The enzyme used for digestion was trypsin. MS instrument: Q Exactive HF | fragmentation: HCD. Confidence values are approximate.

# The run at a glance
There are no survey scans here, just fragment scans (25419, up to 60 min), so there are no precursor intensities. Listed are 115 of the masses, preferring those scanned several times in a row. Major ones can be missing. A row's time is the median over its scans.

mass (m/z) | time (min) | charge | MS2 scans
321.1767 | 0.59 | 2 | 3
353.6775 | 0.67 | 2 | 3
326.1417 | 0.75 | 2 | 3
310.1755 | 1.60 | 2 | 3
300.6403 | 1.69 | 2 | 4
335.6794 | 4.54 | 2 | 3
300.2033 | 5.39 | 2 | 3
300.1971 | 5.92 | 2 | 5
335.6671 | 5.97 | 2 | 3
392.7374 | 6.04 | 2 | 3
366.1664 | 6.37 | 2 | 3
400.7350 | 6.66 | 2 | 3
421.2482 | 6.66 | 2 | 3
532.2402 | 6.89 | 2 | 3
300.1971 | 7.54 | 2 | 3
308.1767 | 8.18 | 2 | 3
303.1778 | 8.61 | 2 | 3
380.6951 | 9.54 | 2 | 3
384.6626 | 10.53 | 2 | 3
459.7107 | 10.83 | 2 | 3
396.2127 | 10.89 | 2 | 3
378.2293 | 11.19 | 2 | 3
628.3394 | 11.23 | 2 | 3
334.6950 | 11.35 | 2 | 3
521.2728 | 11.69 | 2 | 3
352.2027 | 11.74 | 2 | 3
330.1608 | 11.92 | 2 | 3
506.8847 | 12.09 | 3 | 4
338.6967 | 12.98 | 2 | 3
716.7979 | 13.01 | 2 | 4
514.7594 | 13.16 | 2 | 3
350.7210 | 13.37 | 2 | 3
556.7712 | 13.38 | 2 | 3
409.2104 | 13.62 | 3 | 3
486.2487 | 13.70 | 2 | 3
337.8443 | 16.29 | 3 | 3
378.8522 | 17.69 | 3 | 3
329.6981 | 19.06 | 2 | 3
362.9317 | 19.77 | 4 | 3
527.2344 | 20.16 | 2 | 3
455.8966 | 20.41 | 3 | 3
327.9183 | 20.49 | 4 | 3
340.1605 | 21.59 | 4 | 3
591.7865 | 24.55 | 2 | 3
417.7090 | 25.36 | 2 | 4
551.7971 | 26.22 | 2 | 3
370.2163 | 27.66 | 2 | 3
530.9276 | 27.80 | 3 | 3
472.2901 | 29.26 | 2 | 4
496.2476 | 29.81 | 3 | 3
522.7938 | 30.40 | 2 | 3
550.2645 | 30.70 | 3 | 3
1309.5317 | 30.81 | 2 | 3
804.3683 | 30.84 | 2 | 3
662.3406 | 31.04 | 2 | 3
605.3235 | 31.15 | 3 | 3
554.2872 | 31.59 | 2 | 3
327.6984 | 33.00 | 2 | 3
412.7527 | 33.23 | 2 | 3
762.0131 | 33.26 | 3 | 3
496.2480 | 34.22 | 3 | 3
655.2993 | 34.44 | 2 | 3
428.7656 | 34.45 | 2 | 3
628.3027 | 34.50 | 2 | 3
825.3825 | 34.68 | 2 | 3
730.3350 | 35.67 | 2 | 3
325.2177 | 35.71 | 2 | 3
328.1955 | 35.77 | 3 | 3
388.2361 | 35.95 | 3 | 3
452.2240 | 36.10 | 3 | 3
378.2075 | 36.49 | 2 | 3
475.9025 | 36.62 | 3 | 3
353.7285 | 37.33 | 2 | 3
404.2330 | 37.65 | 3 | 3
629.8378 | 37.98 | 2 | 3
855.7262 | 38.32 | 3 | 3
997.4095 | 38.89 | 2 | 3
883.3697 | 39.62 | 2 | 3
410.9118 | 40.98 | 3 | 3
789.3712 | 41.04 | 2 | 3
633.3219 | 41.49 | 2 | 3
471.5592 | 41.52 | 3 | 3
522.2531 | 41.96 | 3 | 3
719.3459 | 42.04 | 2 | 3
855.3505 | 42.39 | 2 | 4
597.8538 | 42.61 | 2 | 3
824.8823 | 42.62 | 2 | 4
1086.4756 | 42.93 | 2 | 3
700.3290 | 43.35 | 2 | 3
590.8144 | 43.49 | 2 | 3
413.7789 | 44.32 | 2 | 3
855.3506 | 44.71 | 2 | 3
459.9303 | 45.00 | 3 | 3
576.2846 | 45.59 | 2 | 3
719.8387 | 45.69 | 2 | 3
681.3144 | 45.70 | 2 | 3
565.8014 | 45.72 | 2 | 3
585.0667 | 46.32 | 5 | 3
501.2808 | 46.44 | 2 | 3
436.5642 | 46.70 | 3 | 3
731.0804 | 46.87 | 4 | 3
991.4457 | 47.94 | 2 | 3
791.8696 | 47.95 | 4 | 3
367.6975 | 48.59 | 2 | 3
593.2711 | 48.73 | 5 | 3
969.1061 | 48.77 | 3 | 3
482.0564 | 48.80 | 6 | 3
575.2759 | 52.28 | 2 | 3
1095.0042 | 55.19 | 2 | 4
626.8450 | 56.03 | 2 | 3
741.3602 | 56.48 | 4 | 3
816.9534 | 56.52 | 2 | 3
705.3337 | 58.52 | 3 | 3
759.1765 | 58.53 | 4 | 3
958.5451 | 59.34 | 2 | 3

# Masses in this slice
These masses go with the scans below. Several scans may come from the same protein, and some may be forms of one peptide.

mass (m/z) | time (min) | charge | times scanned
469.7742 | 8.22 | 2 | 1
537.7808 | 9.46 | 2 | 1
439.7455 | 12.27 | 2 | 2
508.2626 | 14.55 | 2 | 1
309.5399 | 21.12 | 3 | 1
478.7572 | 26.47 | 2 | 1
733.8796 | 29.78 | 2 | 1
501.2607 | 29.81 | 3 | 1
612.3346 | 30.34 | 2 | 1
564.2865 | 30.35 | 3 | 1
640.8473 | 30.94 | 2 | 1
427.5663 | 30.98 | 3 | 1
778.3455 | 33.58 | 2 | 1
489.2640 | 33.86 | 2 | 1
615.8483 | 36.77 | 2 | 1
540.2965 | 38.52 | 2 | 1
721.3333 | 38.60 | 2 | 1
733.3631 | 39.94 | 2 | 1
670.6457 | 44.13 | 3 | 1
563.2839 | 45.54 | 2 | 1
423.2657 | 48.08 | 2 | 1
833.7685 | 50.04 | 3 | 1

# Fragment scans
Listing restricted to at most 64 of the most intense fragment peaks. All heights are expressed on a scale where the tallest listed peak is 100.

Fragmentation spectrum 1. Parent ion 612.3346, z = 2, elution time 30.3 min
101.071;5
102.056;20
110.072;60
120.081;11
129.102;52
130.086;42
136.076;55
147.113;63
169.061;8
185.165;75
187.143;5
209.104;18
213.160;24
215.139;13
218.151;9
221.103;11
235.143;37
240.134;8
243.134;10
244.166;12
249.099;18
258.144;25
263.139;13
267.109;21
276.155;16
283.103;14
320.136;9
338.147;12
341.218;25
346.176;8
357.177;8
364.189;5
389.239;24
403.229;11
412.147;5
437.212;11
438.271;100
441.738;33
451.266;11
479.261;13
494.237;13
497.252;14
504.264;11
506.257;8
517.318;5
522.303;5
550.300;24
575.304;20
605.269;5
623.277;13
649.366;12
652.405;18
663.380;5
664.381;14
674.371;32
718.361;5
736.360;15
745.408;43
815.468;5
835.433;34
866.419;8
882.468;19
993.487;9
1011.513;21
Ranked matches: {"VIEHAVADLEK": "99%"}
What each peak is:
y1 +K: 147.113
y2 +E: 276.155
y3 +L: 389.239
y4 +D: 504.264
y5 +A: 575.304
y6 +V: 674.371
y7 +A: 745.408
y8 +H: 882.468
y8^2: 441.738
y9 +E: 1011.513
y9^2: 506.257
b2 +VI: 213.160
b4 +EH: 479.261
b5 +A: 550.300
b6 +V: 649.366
b8 +AD: 835.433
y1-H2O: 129.102
y1-NH3: 130.086
y2-H2O: 258.144
y9-H2O^2: 497.252
a2: 185.165
a4: 451.266
a5: 522.303
HA internal: 209.104
IE-CO internal: 215.139
IE internal: 243.134
EH-H2O internal: 249.099
EH internal: 267.109
EHA-H2O internal: 320.136
EHA internal: 338.147
AVAD internal: 357.177
EHAV internal: 437.212
imm E: 102.056
imm H: 110.072

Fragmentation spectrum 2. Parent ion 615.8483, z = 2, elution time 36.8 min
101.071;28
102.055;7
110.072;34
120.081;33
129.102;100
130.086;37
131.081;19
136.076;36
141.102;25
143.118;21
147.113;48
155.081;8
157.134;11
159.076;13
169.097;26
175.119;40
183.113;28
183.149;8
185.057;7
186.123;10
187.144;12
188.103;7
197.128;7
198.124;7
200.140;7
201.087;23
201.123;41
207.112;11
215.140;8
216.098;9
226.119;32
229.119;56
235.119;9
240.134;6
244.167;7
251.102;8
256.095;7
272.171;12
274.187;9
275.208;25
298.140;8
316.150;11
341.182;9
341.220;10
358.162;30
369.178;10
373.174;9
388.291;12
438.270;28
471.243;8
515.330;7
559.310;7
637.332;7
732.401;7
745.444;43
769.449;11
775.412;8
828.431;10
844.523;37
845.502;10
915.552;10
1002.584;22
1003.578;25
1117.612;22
Ranked matches: {"LDSAVEEVIKK": "99%"}
What each peak is:
y1 +K: 147.113
y2 +K: 275.208
y3 +I: 388.291
y6 +EEV: 745.444
y7 +V: 844.523
y8 +A: 915.552
y9 +S: 1002.584
y10 +D: 1117.612
y10^2: 559.310
b2 +LD: 229.119
b3 +S: 316.150
y1-H2O: 129.102
y1-NH3: 130.086
b3-H2O: 298.140
b4-H2O: 369.178
a2: 201.123
VEE internal: 358.162
DSAV internal: 373.174
EEVI internal: 471.243
imm E: 102.055

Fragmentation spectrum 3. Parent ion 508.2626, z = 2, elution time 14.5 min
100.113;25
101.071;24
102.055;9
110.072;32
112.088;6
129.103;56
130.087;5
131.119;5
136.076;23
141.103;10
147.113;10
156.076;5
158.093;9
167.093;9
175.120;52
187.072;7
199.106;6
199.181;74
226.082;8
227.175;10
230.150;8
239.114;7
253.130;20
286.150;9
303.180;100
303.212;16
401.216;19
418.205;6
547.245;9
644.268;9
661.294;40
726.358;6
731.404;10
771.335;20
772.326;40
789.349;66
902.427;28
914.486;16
Ranked matches: {"ILQNEDQR": "99%"}
What each peak is:
y1 +R: 175.120
y2 +Q: 303.180
y3 +D: 418.205
y4 +E: 547.245
y5 +N: 661.294
y6 +Q: 789.349
y7 +L: 902.427
b2 +IL: 227.175
y1-NH3: 158.093
y2-NH3: 286.150
y5-NH3: 644.268
y6-H2O: 771.335
y6-NH3: 772.326
a2: 199.181
imm Q: 101.071
imm E: 102.055
imm R-NH3: 112.088

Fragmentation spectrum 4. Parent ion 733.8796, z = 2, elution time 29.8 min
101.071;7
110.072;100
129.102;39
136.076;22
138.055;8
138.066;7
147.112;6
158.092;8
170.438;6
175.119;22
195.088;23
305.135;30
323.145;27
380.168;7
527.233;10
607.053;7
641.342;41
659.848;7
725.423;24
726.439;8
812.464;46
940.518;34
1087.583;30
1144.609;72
Ranked matches: {"NAHGFQSPTGPVVR": "99%"}
What each peak is:
y1 +R: 175.119
y7: 725.423
y8 +S: 812.464
y9 +Q: 940.518
y10 +F: 1087.583
y11 +G: 1144.609
y12^2 +H: 641.342
b3 +NAH: 323.145
b4 +G: 380.168
b5 +F: 527.233
b3-H2O: 305.135
a2: 158.092
HG internal: 195.088
imm Q: 101.071
imm H: 110.072

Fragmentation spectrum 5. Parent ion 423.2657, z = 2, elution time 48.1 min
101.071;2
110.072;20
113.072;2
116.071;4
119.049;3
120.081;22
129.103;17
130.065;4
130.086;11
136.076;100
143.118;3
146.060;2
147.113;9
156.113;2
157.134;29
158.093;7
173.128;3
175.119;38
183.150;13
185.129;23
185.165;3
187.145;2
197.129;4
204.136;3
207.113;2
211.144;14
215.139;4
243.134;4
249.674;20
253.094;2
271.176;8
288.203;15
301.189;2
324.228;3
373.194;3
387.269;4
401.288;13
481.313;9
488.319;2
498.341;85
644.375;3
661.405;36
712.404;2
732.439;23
Ranked matches: {"LAYPILR": "99%"}
What each peak is:
y1 +R: 175.119
y2 +L: 288.203
y3 +I: 401.288
y4 +P: 498.341
y4^2: 249.674
y5 +Y: 661.405
y6 +A: 732.439
b2 +LA: 185.129
y1-NH3: 158.093
y2-NH3: 271.176
y4-NH3: 481.313
y5-NH3: 644.375
a2: 157.134
PI-CO internal: 183.150
PI internal: 211.144
PIL internal: 324.228
imm Y: 136.076

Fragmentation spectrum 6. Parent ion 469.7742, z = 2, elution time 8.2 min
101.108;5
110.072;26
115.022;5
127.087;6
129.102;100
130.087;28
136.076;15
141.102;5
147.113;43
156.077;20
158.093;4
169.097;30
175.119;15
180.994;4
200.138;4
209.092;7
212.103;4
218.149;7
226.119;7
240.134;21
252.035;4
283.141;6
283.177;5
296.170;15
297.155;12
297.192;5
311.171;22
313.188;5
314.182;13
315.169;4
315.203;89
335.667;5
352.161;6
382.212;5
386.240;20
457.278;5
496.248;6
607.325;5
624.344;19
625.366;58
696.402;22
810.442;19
Ranked matches: {"KNAPAAAPAK": "99%"}
What each peak is:
y1 +K: 147.113
y2 +A: 218.149
y3 +P: 315.203
y4 +A: 386.240
y5 +A: 457.278
y7 +PA: 625.366
y7^2: 313.188
y8 +A: 696.402
y9 +N: 810.442
b3 +KNA: 314.182
b7: 624.344
y1-H2O: 129.102
y1-NH3: 130.087
y2-H2O: 200.138
y3-H2O: 297.192
b2-NH3: 226.119
b3-H2O: 296.170
b3-NH3: 297.155
b7-NH3: 607.325
a1: 101.108
AP-CO internal: 141.102
AP internal: 169.097
APA internal: 240.134
NAP internal: 283.141
APAA internal: 311.171

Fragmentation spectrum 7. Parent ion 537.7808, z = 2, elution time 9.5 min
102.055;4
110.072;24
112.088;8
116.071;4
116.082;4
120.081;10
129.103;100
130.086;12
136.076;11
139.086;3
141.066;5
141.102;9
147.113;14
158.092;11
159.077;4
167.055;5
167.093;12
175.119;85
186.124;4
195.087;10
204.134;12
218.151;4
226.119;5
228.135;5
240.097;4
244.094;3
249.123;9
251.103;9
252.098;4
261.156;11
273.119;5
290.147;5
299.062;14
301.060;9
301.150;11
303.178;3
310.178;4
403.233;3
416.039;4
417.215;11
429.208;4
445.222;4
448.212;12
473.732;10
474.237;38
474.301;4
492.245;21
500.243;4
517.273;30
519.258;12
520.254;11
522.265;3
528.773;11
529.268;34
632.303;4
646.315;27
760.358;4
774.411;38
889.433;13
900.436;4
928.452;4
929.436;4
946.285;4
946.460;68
Ranked matches: {"KGDKENLDR": "99%"}
What each peak is:
y1 +R: 175.119
y2 +D: 290.147
y3 +L: 403.233
y4 +N: 517.273
y5 +E: 646.315
y6 +K: 774.411
y7 +D: 889.433
y7^2: 445.222
y8 +G: 946.460
y8^2: 473.732
b2 +KG: 186.124
b3 +D: 301.150
b8: 900.436
y1-NH3: 158.092
y2-NH3: 273.119
y4-NH3: 500.243
y8-H2O: 928.452
y8-NH3: 929.436
prec-H2O^2: 528.773
prec-NH3^2: 529.268
NL internal: 228.135
EN internal: 244.094
imm E: 102.055
imm R-NH3: 112.088

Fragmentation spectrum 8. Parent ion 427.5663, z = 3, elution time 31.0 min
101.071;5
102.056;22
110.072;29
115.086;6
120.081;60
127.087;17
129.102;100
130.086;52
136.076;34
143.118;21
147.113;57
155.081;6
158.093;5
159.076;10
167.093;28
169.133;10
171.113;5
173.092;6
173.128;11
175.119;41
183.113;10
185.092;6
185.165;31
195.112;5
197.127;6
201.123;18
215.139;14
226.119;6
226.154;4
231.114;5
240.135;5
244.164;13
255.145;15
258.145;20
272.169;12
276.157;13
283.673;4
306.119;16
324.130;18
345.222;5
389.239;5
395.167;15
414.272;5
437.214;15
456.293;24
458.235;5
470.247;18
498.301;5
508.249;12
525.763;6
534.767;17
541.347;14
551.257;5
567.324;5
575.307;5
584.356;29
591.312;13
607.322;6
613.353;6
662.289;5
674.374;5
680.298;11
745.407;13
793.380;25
Compared with scan 1, this peptide measures about 57.02 Da heavier. Recurring here: that scan's y1, y2, y3, y5, y6 and y7. Moved by the same mass, divided by the ion's charge: scan 1's b5 to 607.322, y8^2 to 470.247, y9^2 to 534.767.
Ranked matches: {"VIEH(cam)AVADLEK": "70%"}
What each peak is:
y1 +K: 147.113
y2 +E: 276.157
y3 +L: 389.239
y5 +AD: 575.307
y6 +V: 674.374
y7 +A: 745.407
y8^2 +H(cam): 470.247
y9^2 +E: 534.767
y10^2 +I: 591.312
b5: 607.322
y1-H2O: 129.102
y1-NH3: 130.086
y2-H2O: 258.145
y9-H2O^2: 525.763
a2: 185.165
EH(cam)A internal: 395.167
IEH(cam) internal: 437.214
IEH(cam)A internal: 508.249
imm E: 102.056
imm H: 110.072

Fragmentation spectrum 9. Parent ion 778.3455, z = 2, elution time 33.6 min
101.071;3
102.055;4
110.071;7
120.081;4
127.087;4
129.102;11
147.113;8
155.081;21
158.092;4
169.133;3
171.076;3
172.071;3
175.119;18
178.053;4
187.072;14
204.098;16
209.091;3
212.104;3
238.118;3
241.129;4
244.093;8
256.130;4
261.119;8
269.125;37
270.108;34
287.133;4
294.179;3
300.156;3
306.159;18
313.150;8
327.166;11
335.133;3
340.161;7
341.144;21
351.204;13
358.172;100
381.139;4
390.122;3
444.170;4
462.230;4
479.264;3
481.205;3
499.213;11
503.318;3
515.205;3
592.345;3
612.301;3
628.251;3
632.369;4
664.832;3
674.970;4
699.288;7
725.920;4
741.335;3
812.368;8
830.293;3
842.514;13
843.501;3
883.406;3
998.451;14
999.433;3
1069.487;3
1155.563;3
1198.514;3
Ranked matches: not identified

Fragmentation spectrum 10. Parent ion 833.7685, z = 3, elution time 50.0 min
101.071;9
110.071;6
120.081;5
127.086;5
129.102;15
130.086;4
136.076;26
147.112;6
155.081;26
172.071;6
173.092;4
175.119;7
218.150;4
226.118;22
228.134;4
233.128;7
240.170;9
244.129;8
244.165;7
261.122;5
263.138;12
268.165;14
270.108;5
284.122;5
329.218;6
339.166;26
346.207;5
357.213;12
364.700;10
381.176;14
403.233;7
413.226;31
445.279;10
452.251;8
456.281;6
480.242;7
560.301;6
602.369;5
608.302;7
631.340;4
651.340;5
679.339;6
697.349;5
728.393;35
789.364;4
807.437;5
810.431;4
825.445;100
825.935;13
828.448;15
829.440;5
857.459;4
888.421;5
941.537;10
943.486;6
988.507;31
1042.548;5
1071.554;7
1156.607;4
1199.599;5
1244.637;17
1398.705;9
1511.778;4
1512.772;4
Ranked matches: no peptide assigned

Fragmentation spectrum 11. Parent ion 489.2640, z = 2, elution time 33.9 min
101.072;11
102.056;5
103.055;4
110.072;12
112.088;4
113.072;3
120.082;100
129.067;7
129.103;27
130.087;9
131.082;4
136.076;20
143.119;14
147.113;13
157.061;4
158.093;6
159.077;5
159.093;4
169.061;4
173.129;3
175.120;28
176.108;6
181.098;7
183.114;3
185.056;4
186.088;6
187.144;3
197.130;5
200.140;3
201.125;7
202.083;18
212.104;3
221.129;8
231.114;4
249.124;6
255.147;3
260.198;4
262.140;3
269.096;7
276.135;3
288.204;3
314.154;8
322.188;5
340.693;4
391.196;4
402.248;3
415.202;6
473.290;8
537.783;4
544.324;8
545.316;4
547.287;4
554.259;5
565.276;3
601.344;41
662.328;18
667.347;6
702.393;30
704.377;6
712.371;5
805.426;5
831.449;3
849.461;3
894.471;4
Ranked matches: {"GAFTGAANLR": "99%"}
What each peak is:
y1 +R: 175.120
y2 +L: 288.204
y3 +N: 402.248
y4 +A: 473.290
y5 +A: 544.324
y6 +G: 601.344
y7 +T: 702.393
y8 +F: 849.461
b2 +GA: 129.067
b3 +F: 276.135
y1-NH3: 158.093
y8-H2O: 831.449
a2: 101.072
TG-CO internal: 131.082
TG internal: 159.077
AN internal: 186.088
FT-CO internal: 221.129
FT-H2O internal: 231.114
FT internal: 249.124
imm R-NH3: 112.088
imm F: 120.082

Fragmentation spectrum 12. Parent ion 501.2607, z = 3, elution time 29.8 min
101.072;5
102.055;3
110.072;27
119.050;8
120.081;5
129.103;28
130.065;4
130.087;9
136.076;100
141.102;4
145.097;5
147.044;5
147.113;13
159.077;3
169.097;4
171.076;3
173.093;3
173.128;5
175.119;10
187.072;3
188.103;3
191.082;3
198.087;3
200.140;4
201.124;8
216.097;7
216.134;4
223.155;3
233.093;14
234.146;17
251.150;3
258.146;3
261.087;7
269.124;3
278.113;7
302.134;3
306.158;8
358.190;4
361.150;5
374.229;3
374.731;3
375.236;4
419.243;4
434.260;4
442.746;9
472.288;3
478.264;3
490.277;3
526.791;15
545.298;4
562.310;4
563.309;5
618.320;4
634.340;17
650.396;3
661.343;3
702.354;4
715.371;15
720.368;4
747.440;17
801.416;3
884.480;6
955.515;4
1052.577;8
Ranked matches: {"YNTAPAHIAETVSK": "99%"}
What each peak is:
y1 +K: 147.113
y2 +S: 234.146
y4 +TV: 434.260
y5 +E: 563.309
y6 +A: 634.340
y8 +HI: 884.480
y8^2: 442.746
y9 +A: 955.515
y9^2: 478.264
y10 +P: 1052.577
y10^2: 526.791
y11^2 +A: 562.310
b2 +YN: 278.113
y1-H2O: 129.103
y1-NH3: 130.087
y2-H2O: 216.134
y5-H2O: 545.298
y13-NH3^2: 661.343
b2-NH3: 261.087
b3-H2O: 361.150
AP-CO internal: 141.102
TA-CO internal: 145.097
AP internal: 169.097
TA internal: 173.093
TV-CO internal: 173.128
NT-CO internal: 188.103
NT-H2O internal: 198.087
TV internal: 201.124
NT internal: 216.097
HI-CO internal: 223.155
HI internal: 251.150
AET internal: 302.134
PAH internal: 306.158
PAHI internal: 419.243
PAHIA internal: 490.277
imm E: 102.055
imm H: 110.072
imm Y: 136.076

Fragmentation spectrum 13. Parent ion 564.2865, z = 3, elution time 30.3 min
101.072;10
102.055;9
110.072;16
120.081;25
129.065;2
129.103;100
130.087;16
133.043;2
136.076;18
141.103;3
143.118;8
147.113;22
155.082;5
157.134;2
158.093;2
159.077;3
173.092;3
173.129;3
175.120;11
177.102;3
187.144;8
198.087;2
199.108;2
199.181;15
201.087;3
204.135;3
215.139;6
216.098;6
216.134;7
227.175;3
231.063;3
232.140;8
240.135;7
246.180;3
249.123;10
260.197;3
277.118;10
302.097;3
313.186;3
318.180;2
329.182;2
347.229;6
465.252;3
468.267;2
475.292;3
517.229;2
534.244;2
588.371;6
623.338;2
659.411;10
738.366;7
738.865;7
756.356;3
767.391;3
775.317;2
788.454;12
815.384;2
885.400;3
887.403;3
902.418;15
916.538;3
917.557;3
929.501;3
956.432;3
Ranked matches: {"SKDDAEEKEAIQSLK": "99%"}
What each peak is:
y1 +K: 147.113
y2 +L: 260.197
y3 +S: 347.229
y4 +Q: 475.292
y5 +I: 588.371
y6 +A: 659.411
y7 +E: 788.454
y8 +K: 916.538
y11^2 +AEE: 623.338
y13^2 +DD: 738.366
b2 +SK: 216.134
b5 +DDA: 517.229
b7 +EE: 775.317
y1-H2O: 129.103
y1-NH3: 130.087
b2-NH3: 199.108
b8-H2O: 885.400
DDA internal: 302.097
AIQ internal: 313.186
KEA internal: 329.182
imm Q: 101.072
imm E: 102.055
y13^2 13C: 738.865

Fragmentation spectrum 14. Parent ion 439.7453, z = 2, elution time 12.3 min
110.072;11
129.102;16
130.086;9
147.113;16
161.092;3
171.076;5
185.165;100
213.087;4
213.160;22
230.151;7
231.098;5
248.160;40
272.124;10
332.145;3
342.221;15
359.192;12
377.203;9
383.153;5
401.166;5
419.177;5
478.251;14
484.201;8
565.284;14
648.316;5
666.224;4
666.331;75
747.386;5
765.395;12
Ranked matches: {"LVTSTETK": "99%"}
What each peak is:
y1 +K: 147.113
y2 +T: 248.160
y3 +E: 377.203
y4 +T: 478.251
y5 +S: 565.284
y6 +T: 666.331
y7 +V: 765.395
b2 +LV: 213.160
y1-H2O: 129.102
y1-NH3: 130.086
y2-H2O: 230.151
y3-H2O: 359.192
y6-H2O: 648.316
y7-H2O: 747.386
a2: 185.165
TE-H2O internal: 213.087
TE internal: 231.098
TET internal: 332.145
TSTE internal: 419.177

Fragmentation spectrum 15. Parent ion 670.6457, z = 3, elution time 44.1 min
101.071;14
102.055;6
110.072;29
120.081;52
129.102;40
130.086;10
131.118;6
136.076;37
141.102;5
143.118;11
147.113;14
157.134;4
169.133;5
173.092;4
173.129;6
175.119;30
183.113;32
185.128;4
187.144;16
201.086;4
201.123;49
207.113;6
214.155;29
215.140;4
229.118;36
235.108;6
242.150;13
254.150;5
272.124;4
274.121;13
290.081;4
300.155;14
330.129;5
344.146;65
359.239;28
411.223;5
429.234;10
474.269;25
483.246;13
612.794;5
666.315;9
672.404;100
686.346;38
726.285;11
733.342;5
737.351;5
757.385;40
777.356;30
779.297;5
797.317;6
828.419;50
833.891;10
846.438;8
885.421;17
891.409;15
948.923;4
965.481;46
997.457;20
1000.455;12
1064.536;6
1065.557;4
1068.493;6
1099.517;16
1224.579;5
Ranked matches: {"LDDIAEEC(cam)VHAAPDDLAR": "99%"}
What each peak is:
y1 +R: 175.119
y3 +LA: 359.239
y4 +D: 474.269
y6 +PD: 686.346
y7 +A: 757.385
y8 +A: 828.419
y9 +H: 965.481
y9^2: 483.246
y10 +V: 1064.536
y11 +C(cam): 1224.579
y11^2: 612.794
y14^2 +AEE: 777.356
y15^2 +I: 833.891
y16^2 +D: 891.409
y17^2 +D: 948.923
b2 +LD: 229.118
b3 +D: 344.146
a2: 201.123
IA-CO internal: 157.134
AE-CO internal: 173.092
IA internal: 185.128
AE internal: 201.086
EC(cam) internal: 290.081
DIA internal: 300.155
AEE internal: 330.129
imm E: 102.055
imm H: 110.072

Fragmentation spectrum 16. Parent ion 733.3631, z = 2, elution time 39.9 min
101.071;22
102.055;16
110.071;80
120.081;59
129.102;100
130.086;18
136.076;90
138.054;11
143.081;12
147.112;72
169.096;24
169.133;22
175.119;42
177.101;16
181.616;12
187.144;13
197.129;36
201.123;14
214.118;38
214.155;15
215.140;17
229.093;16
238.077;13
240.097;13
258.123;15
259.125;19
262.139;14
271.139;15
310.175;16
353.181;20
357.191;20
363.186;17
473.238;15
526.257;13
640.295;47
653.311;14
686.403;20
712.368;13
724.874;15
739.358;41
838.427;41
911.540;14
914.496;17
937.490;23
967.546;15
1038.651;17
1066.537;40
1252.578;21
Ranked matches: {"VNGEEVVVNYTDK": "99%"}
What each peak is:
y1 +K: 147.112
y2 +D: 262.139
y3 +T: 363.186
y5 +NY: 640.295
y6 +V: 739.358
y7 +V: 838.427
y8 +V: 937.490
y9 +E: 1066.537
b2 +VN: 214.118
b3 +G: 271.139
y1-H2O: 129.102
y1-NH3: 130.086
imm E: 102.055
imm Y: 136.076

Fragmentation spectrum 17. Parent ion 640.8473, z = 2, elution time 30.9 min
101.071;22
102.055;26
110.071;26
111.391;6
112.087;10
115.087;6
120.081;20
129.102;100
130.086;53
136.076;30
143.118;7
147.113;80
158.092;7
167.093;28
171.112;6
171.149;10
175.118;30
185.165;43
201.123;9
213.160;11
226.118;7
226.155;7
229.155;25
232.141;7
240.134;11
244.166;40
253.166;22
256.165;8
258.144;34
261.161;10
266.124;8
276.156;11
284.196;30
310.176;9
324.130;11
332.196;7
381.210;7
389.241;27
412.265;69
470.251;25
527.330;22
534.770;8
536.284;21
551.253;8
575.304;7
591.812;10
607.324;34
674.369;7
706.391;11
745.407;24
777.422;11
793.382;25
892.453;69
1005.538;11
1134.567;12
Compared with scan 1, this peptide measures about 57.03 Da heavier. Recurring here: scan 1's b2, y1, y2, y3, y5, y6 and y7. Shifted by that mass, divided by the ion's charge: that scan's b4 to 536.284, b5 to 607.324, b6 to 706.391, b8 to 892.453, y8^2 to 470.251.
Ranked matches: {"VIEH(cam)AVADLEK": "75%"}
What each peak is:
y1 +K: 147.113
y2 +E: 276.156
y3 +L: 389.241
y5 +AD: 575.304
y6 +V: 674.369
y7 +A: 745.407
y8^2 +H(cam): 470.251
y9^2 +E: 534.770
b2 +VI: 213.160
b4 +EH(cam): 536.284
b5 +A: 607.324
b6 +V: 706.391
b7 +A: 777.422
b8 +D: 892.453
b9 +L: 1005.538
b10 +E: 1134.567
y1-H2O: 129.102
y1-NH3: 130.086
y2-H2O: 258.144
a2: 185.165
AV-CO internal: 143.118
AV internal: 171.112
H(cam)A internal: 266.124
EH(cam) internal: 324.130
imm E: 102.055
imm H: 110.071

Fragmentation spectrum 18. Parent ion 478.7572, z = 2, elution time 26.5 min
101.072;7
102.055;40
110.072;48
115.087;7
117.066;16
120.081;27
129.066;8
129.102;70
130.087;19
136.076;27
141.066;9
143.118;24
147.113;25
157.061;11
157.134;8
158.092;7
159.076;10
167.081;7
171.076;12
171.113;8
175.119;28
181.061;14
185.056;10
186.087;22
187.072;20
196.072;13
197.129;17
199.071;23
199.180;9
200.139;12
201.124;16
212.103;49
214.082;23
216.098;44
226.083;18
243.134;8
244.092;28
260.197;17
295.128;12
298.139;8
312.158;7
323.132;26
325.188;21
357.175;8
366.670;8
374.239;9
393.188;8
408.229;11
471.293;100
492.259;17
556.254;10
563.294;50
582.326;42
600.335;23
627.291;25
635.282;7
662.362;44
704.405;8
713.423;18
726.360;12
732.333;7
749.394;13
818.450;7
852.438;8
Ranked matches: {"NEIEPNIK": "99%"}
What each peak is:
y1 +K: 147.113
y2 +I: 260.197
y3 +N: 374.239
y4 +P: 471.293
y5 +E: 600.335
y6 +I: 713.423
b2 +NE: 244.092
b3 +I: 357.175
y1-H2O: 129.102
y1-NH3: 130.087
y5-H2O: 582.326
b2-H2O: 226.083
a2: 216.098
PNI internal: 325.188
imm E: 102.055

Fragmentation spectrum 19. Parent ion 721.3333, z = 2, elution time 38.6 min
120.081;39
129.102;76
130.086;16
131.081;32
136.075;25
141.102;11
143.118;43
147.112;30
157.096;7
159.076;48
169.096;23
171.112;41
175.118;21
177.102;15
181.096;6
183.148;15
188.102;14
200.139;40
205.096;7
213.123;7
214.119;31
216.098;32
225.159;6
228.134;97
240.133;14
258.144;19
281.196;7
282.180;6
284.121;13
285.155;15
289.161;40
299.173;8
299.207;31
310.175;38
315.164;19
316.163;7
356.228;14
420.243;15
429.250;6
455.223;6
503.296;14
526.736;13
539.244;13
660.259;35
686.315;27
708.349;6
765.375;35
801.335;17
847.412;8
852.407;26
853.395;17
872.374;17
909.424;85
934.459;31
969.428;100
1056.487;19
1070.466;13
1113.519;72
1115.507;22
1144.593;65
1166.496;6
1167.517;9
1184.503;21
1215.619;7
Ranked matches: {"SAVNTPADFNDYK": "99%"}
What each peak is:
y1 +K: 147.112
y2 +Y: 310.175
y4 +ND: 539.244
y5 +F: 686.315
y6 +D: 801.335
y7 +A: 872.374
y8 +P: 969.428
y9 +T: 1070.466
b2 +SA: 159.076
b3 +V: 258.144
y1-H2O: 129.102
y1-NH3: 130.086
y9-H2O^2: 526.736
y10-H2O: 1166.496
b3-H2O: 240.133
b5-H2O: 455.223
a2: 131.081
PAD internal: 284.121
AVN internal: 285.155
VNT internal: 315.164
PADFND internal: 660.259
imm F: 120.081
imm Y: 136.075

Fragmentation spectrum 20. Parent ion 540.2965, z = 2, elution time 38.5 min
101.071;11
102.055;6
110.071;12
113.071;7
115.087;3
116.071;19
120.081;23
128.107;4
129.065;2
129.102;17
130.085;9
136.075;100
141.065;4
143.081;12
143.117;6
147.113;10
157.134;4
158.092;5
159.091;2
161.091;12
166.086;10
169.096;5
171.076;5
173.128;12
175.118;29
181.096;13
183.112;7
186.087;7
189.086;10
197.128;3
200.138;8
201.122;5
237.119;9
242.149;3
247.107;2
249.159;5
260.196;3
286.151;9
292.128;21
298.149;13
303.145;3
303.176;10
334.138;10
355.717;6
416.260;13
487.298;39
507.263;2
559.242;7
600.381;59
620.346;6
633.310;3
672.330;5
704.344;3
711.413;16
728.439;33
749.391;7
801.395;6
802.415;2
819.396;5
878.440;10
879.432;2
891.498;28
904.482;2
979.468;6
Ranked matches: {"STYQLALQR": "99%"}
What each peak is:
y1 +R: 175.118
y2 +Q: 303.176
y3 +L: 416.260
y4 +A: 487.298
y5 +L: 600.381
y6 +Q: 728.439
y7 +Y: 891.498
b2 +ST: 189.086
y1-NH3: 158.092
y2-NH3: 286.151
y6-NH3: 711.413
b2-H2O: 171.076
b3-H2O: 334.138
a2: 161.091
QL internal: 242.149
YQ internal: 292.128
imm Q: 101.071
imm Y: 136.075

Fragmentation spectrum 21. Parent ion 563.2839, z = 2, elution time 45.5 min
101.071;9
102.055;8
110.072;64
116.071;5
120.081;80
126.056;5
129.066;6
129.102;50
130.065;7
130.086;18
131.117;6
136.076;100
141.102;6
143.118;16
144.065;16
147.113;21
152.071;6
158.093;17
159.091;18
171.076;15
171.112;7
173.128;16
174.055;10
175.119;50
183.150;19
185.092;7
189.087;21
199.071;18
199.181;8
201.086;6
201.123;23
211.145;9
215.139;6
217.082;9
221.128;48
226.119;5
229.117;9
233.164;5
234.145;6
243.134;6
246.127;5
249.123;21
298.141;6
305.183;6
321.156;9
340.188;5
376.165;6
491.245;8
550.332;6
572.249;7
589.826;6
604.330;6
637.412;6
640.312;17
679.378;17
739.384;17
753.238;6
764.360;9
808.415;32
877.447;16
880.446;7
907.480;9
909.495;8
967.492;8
Ranked matches: {"TFIC(cam)IADASK": "99%"}
What each peak is:
y1 +K: 147.113
y2 +S: 234.145
y3 +A: 305.183
y5 +AD: 491.245
y5^2: 246.127
y6 +I: 604.330
y7 +C(cam): 764.360
y8 +I: 877.447
b2 +TF: 249.123
y1-H2O: 129.102
y1-NH3: 130.086
a2: 221.128
imm F: 120.081

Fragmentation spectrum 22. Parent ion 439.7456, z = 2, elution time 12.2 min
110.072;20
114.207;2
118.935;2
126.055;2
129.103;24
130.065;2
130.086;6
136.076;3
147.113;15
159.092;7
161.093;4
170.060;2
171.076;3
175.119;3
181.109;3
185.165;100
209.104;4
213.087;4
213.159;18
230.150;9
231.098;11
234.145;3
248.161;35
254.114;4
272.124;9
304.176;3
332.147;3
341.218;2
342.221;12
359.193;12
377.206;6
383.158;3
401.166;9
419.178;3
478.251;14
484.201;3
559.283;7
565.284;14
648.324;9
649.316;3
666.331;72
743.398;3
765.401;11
Same precursor as scan 14 and at about the same time. The peaks in common include that scan's b2, y1, y2, y3, y4, y5, y6 and y7.
Ranked matches: {"LVTSTETK": "99%"}
What each peak is:
y1 +K: 147.113
y2 +T: 248.161
y3 +E: 377.206
y4 +T: 478.251
y5 +S: 565.284
y6 +T: 666.331
y7 +V: 765.401
b2 +LV: 213.159
y1-H2O: 129.103
y1-NH3: 130.086
y2-H2O: 230.150
y3-H2O: 359.193
y6-H2O: 648.324
a2: 185.165
TE-H2O internal: 213.087
TE internal: 231.098
TET internal: 332.147
TSTE internal: 419.178

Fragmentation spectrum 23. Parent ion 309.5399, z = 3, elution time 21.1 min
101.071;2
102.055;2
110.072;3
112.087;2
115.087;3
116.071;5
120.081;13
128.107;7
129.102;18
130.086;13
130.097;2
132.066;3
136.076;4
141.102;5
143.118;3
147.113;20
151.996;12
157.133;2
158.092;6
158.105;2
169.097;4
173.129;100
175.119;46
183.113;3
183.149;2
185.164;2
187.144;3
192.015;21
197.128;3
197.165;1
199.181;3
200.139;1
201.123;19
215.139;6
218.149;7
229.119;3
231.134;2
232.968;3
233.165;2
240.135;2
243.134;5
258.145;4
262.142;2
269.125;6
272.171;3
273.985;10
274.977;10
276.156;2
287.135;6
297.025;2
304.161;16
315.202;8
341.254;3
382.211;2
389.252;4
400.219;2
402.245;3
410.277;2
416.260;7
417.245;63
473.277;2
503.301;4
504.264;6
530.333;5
Ranked matches: {"KVIISAPAK": "90%"}
What each peak is:
y1 +K: 147.113
y2 +A: 218.149
y3 +P: 315.202
y3^2: 158.105
b3 +KVI: 341.254
y1-H2O: 129.102
y1-NH3: 130.086
y2-H2O: 200.139
y2-NH3: 201.123

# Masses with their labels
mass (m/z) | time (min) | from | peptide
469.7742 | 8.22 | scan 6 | KNAPAAAPAK
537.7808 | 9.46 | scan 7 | KGDKENLDR
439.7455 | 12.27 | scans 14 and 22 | LVTSTETK
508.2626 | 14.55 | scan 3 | ILQNEDQR
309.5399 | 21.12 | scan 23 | KVIISAPAK
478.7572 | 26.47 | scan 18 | NEIEPNIK
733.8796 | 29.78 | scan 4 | NAHGFQSPTGPVVR
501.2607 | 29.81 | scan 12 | YNTAPAHIAETVSK
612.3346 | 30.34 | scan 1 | VIEHAVADLEK
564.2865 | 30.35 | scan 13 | SKDDAEEKEAIQSLK
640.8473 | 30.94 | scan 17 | VIEH(cam)AVADLEK (uncertain)
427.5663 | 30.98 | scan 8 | VIEH(cam)AVADLEK (uncertain)
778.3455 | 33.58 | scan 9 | unknown
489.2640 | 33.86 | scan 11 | GAFTGAANLR
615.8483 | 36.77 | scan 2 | LDSAVEEVIKK
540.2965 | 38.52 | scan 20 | STYQLALQR
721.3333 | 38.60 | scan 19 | SAVNTPADFNDYK
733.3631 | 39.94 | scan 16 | VNGEEVVVNYTDK
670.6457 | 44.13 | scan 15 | LDDIAEEC(cam)VHAAPDDLAR
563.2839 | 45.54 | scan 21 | TFIC(cam)IADASK
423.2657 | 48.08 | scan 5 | LAYPILR
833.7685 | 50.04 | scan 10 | unknown